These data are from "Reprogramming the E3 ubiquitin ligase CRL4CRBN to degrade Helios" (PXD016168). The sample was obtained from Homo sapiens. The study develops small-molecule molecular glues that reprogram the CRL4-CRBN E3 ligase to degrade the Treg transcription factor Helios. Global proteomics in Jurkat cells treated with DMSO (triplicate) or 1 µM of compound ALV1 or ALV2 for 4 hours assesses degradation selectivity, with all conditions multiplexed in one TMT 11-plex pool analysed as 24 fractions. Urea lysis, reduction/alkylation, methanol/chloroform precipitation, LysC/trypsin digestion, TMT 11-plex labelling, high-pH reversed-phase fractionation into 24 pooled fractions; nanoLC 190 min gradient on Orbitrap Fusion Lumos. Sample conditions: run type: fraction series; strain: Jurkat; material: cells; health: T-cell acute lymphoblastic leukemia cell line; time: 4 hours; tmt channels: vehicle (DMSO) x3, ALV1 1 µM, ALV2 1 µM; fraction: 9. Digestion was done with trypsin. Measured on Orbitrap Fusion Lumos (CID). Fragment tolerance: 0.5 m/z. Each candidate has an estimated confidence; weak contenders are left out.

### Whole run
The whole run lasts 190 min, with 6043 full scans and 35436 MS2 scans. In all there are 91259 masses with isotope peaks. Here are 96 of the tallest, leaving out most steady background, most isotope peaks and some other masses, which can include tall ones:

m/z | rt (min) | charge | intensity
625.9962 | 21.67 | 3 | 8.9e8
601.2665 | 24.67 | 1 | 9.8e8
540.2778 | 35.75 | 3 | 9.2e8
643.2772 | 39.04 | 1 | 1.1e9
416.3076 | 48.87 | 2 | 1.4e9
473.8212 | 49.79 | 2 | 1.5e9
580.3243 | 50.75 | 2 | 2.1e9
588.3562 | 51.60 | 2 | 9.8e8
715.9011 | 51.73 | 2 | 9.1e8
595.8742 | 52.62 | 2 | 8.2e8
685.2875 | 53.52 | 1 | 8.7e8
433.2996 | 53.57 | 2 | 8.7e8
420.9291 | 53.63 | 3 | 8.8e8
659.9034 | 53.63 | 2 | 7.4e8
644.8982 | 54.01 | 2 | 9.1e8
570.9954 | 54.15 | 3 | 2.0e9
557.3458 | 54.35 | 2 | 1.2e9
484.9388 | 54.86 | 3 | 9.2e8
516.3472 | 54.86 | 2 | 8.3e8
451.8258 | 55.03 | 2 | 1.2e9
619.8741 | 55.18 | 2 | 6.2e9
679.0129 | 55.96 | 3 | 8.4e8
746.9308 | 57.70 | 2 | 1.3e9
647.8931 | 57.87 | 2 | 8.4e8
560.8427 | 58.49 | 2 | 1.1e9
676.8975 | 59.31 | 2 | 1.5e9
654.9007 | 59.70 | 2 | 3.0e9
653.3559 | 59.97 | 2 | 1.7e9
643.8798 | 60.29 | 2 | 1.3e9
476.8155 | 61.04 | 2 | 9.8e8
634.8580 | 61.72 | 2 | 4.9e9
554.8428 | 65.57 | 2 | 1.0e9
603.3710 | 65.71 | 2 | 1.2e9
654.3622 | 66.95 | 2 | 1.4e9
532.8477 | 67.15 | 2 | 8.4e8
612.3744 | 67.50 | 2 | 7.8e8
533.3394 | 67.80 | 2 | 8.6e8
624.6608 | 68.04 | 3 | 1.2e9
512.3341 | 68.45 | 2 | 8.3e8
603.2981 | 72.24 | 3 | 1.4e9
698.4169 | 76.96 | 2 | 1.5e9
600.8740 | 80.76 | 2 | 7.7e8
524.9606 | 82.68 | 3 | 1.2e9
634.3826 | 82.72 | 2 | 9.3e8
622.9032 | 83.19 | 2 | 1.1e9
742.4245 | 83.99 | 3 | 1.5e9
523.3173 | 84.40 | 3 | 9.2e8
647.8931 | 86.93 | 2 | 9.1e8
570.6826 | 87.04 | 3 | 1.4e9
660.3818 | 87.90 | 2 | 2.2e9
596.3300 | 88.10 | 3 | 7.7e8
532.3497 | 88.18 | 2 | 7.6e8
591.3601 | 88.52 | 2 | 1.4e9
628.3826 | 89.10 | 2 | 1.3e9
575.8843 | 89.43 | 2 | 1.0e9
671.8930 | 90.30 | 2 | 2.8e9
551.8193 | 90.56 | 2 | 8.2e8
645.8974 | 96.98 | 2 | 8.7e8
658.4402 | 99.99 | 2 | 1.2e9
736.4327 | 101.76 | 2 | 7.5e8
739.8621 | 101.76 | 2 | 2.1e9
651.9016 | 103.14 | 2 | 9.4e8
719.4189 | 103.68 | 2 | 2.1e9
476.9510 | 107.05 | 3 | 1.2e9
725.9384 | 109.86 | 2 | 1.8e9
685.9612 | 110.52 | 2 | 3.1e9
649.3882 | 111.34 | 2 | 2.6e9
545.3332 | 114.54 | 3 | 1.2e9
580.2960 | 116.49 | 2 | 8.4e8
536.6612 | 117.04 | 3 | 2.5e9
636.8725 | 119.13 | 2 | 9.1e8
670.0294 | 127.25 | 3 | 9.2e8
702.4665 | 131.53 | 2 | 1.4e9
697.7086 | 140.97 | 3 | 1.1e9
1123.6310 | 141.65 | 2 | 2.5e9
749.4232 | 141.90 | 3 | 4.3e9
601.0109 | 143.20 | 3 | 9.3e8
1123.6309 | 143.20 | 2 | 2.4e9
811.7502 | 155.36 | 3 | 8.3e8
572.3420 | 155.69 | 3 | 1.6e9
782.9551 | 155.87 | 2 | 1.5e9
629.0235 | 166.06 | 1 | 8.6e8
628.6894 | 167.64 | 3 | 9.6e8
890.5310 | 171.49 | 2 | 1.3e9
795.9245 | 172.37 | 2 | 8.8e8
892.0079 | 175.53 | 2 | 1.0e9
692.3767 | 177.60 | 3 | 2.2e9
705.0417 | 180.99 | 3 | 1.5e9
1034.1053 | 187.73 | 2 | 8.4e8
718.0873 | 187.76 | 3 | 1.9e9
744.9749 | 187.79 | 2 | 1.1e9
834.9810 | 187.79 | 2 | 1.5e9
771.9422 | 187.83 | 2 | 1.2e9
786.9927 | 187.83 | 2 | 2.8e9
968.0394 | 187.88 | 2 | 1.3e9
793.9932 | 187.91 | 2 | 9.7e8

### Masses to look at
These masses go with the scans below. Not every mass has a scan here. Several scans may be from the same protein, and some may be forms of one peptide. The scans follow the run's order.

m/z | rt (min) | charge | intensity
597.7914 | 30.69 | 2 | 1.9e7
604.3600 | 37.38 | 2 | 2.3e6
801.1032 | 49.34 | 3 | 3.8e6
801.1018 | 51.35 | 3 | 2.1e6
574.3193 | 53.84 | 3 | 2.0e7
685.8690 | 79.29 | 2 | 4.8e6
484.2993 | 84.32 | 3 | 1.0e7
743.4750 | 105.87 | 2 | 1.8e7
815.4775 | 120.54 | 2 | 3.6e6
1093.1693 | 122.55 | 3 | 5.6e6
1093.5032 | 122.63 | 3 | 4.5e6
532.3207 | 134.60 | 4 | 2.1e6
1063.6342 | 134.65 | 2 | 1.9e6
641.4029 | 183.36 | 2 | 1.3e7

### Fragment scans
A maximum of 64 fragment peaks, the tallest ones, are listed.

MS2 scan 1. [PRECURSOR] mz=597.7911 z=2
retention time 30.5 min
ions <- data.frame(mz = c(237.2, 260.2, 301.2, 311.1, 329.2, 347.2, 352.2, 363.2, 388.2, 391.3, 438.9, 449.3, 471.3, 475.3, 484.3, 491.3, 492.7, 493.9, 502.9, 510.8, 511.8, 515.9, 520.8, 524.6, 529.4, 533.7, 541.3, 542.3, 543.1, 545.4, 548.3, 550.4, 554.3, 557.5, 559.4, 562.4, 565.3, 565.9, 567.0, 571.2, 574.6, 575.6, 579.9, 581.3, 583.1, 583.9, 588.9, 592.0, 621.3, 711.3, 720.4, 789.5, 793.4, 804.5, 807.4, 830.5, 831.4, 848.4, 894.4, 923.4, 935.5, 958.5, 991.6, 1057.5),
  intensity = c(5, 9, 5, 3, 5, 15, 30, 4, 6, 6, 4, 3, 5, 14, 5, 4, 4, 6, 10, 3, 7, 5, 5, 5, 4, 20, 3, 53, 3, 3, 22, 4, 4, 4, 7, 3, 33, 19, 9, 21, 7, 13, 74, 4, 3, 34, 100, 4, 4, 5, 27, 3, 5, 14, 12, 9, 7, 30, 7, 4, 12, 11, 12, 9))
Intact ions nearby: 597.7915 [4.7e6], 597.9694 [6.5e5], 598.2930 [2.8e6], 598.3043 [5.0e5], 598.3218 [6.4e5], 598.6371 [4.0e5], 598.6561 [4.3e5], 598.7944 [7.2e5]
Assignments: nothing assigned
Top candidate: unknown

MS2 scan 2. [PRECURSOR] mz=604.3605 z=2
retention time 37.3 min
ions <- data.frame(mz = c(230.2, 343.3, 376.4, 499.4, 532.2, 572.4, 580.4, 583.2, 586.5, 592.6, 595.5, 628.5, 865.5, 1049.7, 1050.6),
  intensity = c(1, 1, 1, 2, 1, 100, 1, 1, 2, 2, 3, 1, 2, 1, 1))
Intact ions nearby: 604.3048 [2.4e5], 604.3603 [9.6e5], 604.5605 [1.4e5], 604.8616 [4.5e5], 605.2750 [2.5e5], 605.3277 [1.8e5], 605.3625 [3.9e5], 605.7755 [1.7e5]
Assignments: 376.4 y1, 580.4 y3, 343.3 b1, 499.4 b3, 628.5 b4, 595.5 precursor-H2O++
Top candidate: [TMT6plex]-LGVEM[Oxidation]GK[TMT6plex], 0.90

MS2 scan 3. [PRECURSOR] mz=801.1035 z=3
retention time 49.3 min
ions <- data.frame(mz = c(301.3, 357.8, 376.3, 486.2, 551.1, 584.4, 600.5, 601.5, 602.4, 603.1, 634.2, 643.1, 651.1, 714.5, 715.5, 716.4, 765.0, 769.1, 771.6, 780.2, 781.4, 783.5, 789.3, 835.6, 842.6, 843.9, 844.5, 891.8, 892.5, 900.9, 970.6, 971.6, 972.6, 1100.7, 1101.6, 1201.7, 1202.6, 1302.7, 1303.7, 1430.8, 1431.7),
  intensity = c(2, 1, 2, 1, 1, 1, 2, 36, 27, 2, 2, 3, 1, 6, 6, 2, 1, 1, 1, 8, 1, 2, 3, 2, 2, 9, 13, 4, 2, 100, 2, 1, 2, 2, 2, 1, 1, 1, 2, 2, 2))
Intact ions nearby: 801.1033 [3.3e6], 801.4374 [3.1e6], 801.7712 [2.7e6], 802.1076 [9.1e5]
Assignments: 376.3 y1, 601.5 y3, 714.5 y4, 842.6 y5, 970.6 y6, 600.5 y8++, 843.9 y12++, 844.5 b5, 972.6 b6, 1202.6 b8, 1303.7 b9, 1431.7 b10, 900.9 b13++, 971.6 y6 M+1
Top candidate: [TMT6plex]-VMQQQQQ[Deamidated]TTQQQLPQK[TMT6plex], 0.50; or [TMT6plex]-VMQQQQQTTQ[Deamidated]QQLPQK[TMT6plex], 0.15; or [TMT6plex]-VMQQQQQTTQQ[Deamidated]QLPQK[TMT6plex], 0.10; or anything else, 0.25

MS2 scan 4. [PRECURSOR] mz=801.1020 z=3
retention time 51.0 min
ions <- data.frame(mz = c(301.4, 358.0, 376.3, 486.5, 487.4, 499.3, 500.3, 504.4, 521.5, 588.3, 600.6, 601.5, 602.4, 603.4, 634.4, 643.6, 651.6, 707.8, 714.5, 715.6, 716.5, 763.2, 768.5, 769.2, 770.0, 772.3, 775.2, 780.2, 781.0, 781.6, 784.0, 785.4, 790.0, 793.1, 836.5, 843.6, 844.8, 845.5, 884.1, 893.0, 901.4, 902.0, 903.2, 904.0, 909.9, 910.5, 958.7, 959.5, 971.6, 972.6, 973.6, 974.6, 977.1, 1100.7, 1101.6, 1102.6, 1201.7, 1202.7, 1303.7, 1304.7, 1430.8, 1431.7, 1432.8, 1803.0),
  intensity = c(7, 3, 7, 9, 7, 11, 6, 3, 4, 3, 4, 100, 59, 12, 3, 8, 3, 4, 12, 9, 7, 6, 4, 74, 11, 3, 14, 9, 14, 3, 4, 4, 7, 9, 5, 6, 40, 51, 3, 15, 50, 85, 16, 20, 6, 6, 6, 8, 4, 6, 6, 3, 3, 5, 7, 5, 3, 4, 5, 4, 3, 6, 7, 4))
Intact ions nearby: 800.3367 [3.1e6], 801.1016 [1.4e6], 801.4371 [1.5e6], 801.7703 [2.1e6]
Assignments: 376.3 y1, 504.4 y2, 601.5 y3, 714.5 y4, 600.6 y8++, 843.6 y12++, 971.6 y14++, 588.3 b3, 845.5 b5, 1101.6 b7, 1202.7 b8, 1303.7 b9, 1431.7 b10, 780.2 b11++, 844.8 b12++, 901.4 b13++, 643.6 b9-H2O++, 1102.6 b7 M+1, 1304.7 b9 M+1
Top candidate: [TMT6plex]-VMQQQ[Deamidated]QQTTQQQLPQK[TMT6plex], 0.50; or [TMT6plex]-VMQQQQQTTQQQ[Deamidated]LPQK[TMT6plex], 0.20; or [TMT6plex]-VMQQ[Deamidated]QQQTTQQQLPQK[TMT6plex], 0.20; or anything else, 0.10

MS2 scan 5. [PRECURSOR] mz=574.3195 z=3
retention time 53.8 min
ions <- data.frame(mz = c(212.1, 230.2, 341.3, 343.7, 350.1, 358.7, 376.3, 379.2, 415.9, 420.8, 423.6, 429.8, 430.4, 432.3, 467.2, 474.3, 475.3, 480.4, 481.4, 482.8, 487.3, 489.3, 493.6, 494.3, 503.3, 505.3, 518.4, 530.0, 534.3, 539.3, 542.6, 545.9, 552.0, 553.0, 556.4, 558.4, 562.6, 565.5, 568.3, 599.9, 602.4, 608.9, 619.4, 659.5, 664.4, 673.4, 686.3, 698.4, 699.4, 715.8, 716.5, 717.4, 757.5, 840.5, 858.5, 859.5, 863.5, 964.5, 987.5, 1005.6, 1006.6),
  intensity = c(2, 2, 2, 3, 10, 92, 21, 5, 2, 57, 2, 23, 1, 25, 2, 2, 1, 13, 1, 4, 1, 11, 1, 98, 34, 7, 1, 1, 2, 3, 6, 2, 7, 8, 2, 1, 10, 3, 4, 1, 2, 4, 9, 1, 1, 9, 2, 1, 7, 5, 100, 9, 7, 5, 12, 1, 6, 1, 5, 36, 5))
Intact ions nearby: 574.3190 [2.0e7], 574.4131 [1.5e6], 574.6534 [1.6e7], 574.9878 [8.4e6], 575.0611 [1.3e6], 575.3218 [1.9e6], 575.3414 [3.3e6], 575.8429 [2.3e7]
Assignments: 376.3 y1, 505.3 y2, 619.4 y3, 716.5 y4, 358.7 y4++, 863.5 y5, 432.3 y5++, 964.5 y6, 482.8 y6++, 539.3 b3, 343.7 b4++, 757.5 b5, 379.2 b5++, 858.5 b6, 429.8 b6++, 1005.6 b7, 503.3 b7++, 552.0 b8++, 608.9 b9++, 673.4 b10++, 699.4 y4-NH3, 840.5 b6-H2O, 420.8 b6-H2O++, 987.5 b7-H2O, 494.3 b7-H2O++, 568.3 precursor-H2O+++, 717.4 y4 M+1, 859.5 b6 M+1, 1006.6 b7 M+1
Top candidate: [TMT6plex]-HTAFATFPNEK[TMT6plex], 0.99

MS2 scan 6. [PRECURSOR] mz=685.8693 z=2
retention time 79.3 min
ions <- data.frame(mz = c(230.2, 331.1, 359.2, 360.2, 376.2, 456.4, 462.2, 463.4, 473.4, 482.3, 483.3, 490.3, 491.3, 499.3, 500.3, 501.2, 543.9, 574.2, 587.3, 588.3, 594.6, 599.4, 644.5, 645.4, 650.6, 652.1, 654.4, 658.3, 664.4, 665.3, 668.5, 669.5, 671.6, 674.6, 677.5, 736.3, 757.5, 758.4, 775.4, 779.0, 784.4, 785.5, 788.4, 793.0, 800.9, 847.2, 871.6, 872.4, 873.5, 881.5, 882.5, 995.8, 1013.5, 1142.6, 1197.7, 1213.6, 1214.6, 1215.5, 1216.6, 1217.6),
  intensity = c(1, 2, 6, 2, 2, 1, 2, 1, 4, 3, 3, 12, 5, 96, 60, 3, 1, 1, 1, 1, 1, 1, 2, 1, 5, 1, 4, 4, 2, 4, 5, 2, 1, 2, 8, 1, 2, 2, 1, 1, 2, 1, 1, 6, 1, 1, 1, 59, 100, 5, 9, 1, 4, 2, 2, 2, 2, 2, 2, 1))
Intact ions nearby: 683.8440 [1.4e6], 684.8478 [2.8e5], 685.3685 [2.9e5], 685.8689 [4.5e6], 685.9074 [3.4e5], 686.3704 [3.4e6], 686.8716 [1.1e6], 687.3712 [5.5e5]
Assignments: 499.3 y4, 881.5 y8, 359.2 b1, 490.3 b2, 757.5 b5, 872.4 b6, 482.3 y4-NH3, 462.2 a2, 360.2 b1 M+1, 491.3 b2 M+1
Top candidate: [TMT6plex]-EMPGLDPNLR, 0.99

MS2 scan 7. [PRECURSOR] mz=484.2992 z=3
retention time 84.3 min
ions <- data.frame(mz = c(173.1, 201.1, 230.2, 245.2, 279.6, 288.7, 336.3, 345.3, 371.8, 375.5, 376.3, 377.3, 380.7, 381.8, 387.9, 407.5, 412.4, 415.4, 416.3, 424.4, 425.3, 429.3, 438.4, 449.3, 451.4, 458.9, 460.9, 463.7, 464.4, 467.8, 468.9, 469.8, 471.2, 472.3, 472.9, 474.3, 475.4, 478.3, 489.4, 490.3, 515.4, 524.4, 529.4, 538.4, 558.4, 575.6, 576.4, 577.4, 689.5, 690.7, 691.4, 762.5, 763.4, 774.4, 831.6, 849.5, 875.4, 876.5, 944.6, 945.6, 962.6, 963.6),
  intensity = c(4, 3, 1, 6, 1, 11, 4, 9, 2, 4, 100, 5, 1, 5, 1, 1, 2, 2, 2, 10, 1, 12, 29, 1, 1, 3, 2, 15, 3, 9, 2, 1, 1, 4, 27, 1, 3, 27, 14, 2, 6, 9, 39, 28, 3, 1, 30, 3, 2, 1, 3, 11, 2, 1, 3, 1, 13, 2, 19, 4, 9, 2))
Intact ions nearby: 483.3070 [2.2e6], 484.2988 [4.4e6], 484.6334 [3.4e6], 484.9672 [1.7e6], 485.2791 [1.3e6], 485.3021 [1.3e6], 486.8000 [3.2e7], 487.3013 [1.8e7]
Assignments: 376.3 y1, 576.4 y3, 288.7 y3++, 689.5 y4, 345.3 y4++, 424.4 b2, 691.4 b5, 762.5 b6, 381.8 b6++, 875.4 b7, 438.4 b7++, 538.4 b9++, 558.4 y3-H2O, 429.3 b7-H2O++, 529.4 b9-H2O++, 478.3 precursor-H2O+++, 377.3 y1 M+1, 425.3 b2 M+1, 577.4 y3 M+1, 763.4 b6 M+1, 876.5 b7 M+1
Top candidate: [TMT6plex]-GHLPGALAEK[TMT6plex], 0.40; or anything else, 0.60

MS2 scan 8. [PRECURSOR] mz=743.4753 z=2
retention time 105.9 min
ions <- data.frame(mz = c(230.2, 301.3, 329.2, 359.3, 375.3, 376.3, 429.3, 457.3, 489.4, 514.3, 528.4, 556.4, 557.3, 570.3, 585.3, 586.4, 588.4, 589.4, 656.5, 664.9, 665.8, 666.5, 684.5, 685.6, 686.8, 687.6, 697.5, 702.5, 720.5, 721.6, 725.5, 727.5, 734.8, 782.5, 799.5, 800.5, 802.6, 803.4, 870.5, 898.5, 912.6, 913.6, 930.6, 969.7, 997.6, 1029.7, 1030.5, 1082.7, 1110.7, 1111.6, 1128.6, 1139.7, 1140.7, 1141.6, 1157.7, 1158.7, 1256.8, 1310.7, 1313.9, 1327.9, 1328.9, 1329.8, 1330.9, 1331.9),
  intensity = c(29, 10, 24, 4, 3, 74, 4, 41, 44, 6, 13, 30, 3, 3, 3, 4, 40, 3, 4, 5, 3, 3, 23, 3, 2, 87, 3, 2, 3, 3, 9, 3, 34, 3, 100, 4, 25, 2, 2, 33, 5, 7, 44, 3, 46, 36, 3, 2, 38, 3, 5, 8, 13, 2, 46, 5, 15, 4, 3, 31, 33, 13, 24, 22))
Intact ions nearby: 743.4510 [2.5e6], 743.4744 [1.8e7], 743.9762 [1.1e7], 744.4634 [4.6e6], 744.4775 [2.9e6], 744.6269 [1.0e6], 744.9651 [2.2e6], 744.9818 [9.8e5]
Assignments: 376.3 y1, 489.4 y2, 588.4 y3, 687.6 y4, 802.6 y5, 930.6 y6, 1029.7 y7, 1157.7 y8, 329.2 b1, 457.3 b2, 556.4 b3, 684.5 b4, 799.5 b5, 898.5 b6, 997.6 b7, 1110.7 b8, 359.3 y1-NH3, 912.6 y6-H2O, 913.6 y6-NH3, 1139.7 y8-H2O, 1140.7 y8-NH3, 666.5 b4-H2O, 782.5 b5-NH3, 301.3 a1, 429.3 a2, 528.4 a3, 656.5 a4, 870.5 a6, 969.7 a7, 1082.7 a8, 734.8 precursor-H2O++, 557.3 b3 M+1, 589.4 y3 M+1, 685.6 b4 M+1, 800.5 b5 M+1, 803.4 y5 M+1, 1111.6 b8 M+1, 1141.6 y8-NH3 M+1, 1158.7 y8 M+1
Top candidate: [TMT6plex]-VQVQDVVLK[TMT6plex], 0.99

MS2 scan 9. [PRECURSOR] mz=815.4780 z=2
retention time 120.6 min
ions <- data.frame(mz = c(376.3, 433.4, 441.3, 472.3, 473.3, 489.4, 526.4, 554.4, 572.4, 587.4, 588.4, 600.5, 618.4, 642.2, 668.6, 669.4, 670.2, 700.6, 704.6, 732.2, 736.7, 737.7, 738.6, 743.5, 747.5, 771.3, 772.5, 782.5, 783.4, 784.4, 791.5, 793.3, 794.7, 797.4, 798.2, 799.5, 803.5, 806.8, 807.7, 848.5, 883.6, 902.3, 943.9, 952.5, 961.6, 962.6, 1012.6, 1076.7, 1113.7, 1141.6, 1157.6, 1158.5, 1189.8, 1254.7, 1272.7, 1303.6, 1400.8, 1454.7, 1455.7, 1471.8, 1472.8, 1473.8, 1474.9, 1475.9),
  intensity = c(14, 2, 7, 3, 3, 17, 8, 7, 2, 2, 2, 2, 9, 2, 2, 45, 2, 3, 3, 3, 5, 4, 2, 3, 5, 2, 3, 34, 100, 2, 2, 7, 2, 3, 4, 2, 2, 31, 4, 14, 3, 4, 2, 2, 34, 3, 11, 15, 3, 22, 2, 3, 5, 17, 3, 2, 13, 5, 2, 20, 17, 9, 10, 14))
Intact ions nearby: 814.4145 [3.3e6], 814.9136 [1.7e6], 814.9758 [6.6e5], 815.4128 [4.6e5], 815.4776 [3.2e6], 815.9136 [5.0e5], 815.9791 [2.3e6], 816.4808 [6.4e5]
Assignments: 376.3 y1, 489.4 y2, 618.4 y3, 747.5 y4, 848.5 y5, 961.6 y6, 1076.7 y7, 1189.8 y8, 441.3 b2, 554.4 b3, 669.4 b4, 782.5 b5, 883.6 b6, 1012.6 b7, 1141.6 b8, 1254.7 b9, 600.5 y3-H2O, 526.4 a3, 1113.7 a8, 806.8 precursor-H2O++, 670.2 b4 M+1, 962.6 y6 M+1
Top candidate: [TMT6plex]-PNLDITEEIK[TMT6plex], 0.99

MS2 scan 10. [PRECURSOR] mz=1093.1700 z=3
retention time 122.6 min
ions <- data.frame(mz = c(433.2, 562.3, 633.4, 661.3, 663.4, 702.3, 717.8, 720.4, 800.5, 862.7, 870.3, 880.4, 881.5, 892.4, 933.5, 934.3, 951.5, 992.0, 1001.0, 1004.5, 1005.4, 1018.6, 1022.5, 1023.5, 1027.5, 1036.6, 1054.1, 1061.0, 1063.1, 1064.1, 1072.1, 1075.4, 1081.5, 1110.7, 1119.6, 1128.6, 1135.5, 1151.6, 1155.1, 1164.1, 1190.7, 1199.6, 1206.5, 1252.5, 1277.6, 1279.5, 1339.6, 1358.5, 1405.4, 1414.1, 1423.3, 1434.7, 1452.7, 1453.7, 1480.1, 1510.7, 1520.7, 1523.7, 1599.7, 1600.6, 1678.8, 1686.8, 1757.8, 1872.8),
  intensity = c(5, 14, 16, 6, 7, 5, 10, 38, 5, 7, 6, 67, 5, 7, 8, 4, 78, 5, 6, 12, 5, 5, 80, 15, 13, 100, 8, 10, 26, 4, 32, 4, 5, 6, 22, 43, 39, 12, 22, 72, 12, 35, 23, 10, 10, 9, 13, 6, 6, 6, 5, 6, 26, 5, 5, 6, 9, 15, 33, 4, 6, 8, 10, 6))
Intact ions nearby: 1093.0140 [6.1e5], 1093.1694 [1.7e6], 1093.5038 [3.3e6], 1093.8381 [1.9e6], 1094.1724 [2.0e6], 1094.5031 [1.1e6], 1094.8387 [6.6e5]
Assignments: 433.2 y4, 663.4 y6, 880.4 y8, 951.5 y9, 1022.5 y10, 1135.5 y11, 1206.5 y12, 1277.6 y13, 1520.7 y15, 1678.8 y17, 633.4 b5, 892.4 b8, 1151.6 b10, 1252.5 b11, 1339.6 b12, 1452.7 b13, 1599.7 b14, 1686.8 b15, 1757.8 b16, 1872.8 b17, 1001.0 b18++, 1036.6 b19++, 1072.1 b20++, 1164.1 b22++, 1199.6 b23++, 1423.3 b27++, 1480.1 b28++, 1523.7 b29++, 933.5 y9-H2O, 1434.7 b13-H2O, 870.3 b16-H2O++, 992.0 b18-H2O++, 1027.5 b19-H2O++, 1063.1 b20-H2O++, 1155.1 b22-H2O++, 1190.7 b23-H2O++, 1414.1 b27-H2O++, 562.3 y5 or b4, 720.4 y7 or b6, 1004.5 y10-H2O or y20-H2O++, 1119.6 b21-H2O++ or y22-NH3++, 1279.5 y25++ or b24++, 881.5 y8 M+1, 934.3 y9-H2O M+1, 1453.7 b13 M+1, 1600.6 b14 M+1
Top candidate: [TMT6plex]-SSSAASGDMQTSLFSADQAALAAC[Carbamidomethyl]GTENSGR, 0.99

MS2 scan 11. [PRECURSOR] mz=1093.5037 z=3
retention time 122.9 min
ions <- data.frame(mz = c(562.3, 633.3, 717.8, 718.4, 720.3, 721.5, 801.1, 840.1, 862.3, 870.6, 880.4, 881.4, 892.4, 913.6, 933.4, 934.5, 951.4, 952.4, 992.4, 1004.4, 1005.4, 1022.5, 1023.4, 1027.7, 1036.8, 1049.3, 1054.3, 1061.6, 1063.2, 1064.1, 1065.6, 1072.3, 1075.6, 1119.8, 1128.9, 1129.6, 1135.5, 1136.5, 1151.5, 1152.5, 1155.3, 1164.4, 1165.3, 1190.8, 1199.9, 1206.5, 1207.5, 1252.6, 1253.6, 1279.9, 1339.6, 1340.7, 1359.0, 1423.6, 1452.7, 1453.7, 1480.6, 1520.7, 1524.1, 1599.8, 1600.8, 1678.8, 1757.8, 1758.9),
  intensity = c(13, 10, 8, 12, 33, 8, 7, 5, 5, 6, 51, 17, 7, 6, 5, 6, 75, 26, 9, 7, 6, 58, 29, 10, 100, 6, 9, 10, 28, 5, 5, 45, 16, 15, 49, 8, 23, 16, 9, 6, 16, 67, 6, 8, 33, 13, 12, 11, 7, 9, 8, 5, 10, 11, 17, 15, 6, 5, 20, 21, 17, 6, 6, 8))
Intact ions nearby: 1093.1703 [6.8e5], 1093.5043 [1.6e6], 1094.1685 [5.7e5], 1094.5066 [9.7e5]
Assignments: 880.4 y8, 951.4 y9, 1022.5 y10, 1135.5 y11, 1206.5 y12, 1520.7 y15, 1678.8 y17, 840.1 y17++, 913.6 y18++, 633.3 b5, 892.4 b8, 1151.5 b10, 1252.6 b11, 1339.6 b12, 1452.7 b13, 1599.8 b14, 1757.8 b16, 1036.8 b19++, 1072.3 b20++, 1128.9 b21++, 1164.4 b22++, 1199.9 b23++, 1423.6 b27++, 1524.1 b29++, 862.3 y8-H2O, 933.4 y9-H2O, 870.6 b16-H2O++, 1027.7 b19-H2O++, 1063.2 b20-H2O++, 1155.3 b22-H2O++, 1190.8 b23-H2O++, 562.3 y5 or b4, 720.3 y7 or b6, 1119.8 b21-H2O++ or y22-NH3++, 1279.9 y25++ or b24++, 1359.0 y27++ or b26++, 881.4 y8 M+1, 952.4 y9 M+1, 1136.5 y11 M+1, 1152.5 b10 M+1, 1207.5 y12 M+1, 1253.6 b11 M+1, 1340.7 b12 M+1, 1453.7 b13 M+1, 1600.8 b14 M+1, 1758.9 b16 M+1
Top candidate: [TMT6plex]-SSSAASGDMQTSLFSADQAALAAC[Carbamidomethyl]GTENSGR with an M+1 precursor, 0.90; or [TMT6plex]-SSSAASGDMQ[Deamidated]TSLFSADQAALAAC[Carbamidomethyl]GTENSGR, 0.05

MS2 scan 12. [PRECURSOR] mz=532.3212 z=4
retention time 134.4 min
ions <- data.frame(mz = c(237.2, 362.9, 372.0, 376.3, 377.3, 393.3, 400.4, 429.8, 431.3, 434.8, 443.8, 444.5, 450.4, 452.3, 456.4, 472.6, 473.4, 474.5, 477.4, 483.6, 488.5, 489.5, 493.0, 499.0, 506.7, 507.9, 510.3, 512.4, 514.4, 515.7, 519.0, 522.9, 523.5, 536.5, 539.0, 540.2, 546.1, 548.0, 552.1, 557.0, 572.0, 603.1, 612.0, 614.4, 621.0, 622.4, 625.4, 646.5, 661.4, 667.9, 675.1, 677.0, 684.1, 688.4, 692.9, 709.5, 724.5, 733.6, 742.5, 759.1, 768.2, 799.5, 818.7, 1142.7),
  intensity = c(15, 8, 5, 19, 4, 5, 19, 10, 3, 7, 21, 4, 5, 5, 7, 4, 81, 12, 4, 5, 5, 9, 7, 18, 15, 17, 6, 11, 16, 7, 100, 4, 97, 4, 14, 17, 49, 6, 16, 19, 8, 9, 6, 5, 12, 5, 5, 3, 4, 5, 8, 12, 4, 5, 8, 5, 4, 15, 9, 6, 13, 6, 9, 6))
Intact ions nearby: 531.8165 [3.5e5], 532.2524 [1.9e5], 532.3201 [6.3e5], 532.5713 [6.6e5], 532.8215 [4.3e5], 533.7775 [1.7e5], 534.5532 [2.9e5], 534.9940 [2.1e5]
Assignments: 376.3 y1, 473.4 y2, 237.2 y2++, 661.4 y4, 557.0 y9++, 621.0 y10++, 692.9 y12++, 456.4 b2, 614.4 b4, 742.5 b5, 799.5 b6, 400.4 b6++, 507.9 b8++, 536.5 b9++, 1142.7 b10, 572.0 b10++, 677.0 b12++, 733.6 b13++, 499.0 b8-H2O++, 768.2 b14-H2O++, 818.7 b15-H2O++, 377.3 y1 M+1, 474.5 y2 M+1
Top candidate: [TMT6plex]-LLASQGSQGAPLLSTPK[TMT6plex], 0.99

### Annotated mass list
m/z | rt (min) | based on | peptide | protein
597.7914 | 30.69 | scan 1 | unknown | -
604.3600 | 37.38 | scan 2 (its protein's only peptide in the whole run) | [TMT6plex]-LGVEM[Oxidation]GK[TMT6plex] | PRPSAP2 (rests on one peptide)
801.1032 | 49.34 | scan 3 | [TMT6plex]-VMQQQQQ[Deamidated]TTQQQLPQK[TMT6plex] (uncertain) | SF3A1, if the peptide is right
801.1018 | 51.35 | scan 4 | [TMT6plex]-VMQQQ[Deamidated]QQTTQQQLPQK[TMT6plex] (site uncertain) | SF3A1
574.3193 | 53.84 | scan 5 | [TMT6plex]-HTAFATFPNEK[TMT6plex] | RNPC3
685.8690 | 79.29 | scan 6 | [TMT6plex]-EMPGLDPNLR | SRBD1
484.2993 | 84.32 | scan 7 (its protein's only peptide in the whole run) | [TMT6plex]-GHLPGALAEK[TMT6plex] (only a guess) | ASCL5, if the peptide is right (rests on one peptide)
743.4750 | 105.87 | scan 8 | [TMT6plex]-VQVQDVVLK[TMT6plex] | SRBD1
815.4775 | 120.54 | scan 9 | [TMT6plex]-PNLDITEEIK[TMT6plex] | RNPC3
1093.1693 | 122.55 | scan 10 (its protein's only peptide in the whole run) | [TMT6plex]-SSSAASGDMQTSLFSADQAALAAC[Carbamidomethyl]GTENSGR | TRIM37 (rests on one peptide)
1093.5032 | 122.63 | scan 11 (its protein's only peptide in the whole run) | [TMT6plex]-SSSAASGDMQTSLFSADQAALAAC[Carbamidomethyl]GTENSGR with an M+1 precursor | TRIM37 (rests on one peptide)
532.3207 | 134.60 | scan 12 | [TMT6plex]-LLASQGSQGAPLLSTPK[TMT6plex] | KIF22
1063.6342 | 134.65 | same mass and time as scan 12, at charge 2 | [TMT6plex]-LLASQGSQGAPLLSTPK[TMT6plex] | KIF22
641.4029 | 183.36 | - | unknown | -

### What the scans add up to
- Scans 5 and 9: 2 peptides of RNA-binding region-containing protein 3 (RNPC3, Q96LT9). These scans cover residues 66-76 and 369-378 of its 517 residues.
- Scans 6 and 8: 2 peptides of S1 RNA-binding domain-containing protein 1 (SRBD1, Q8N5C6). These scans cover residues 10-18 and 644-653 of its 995 residues.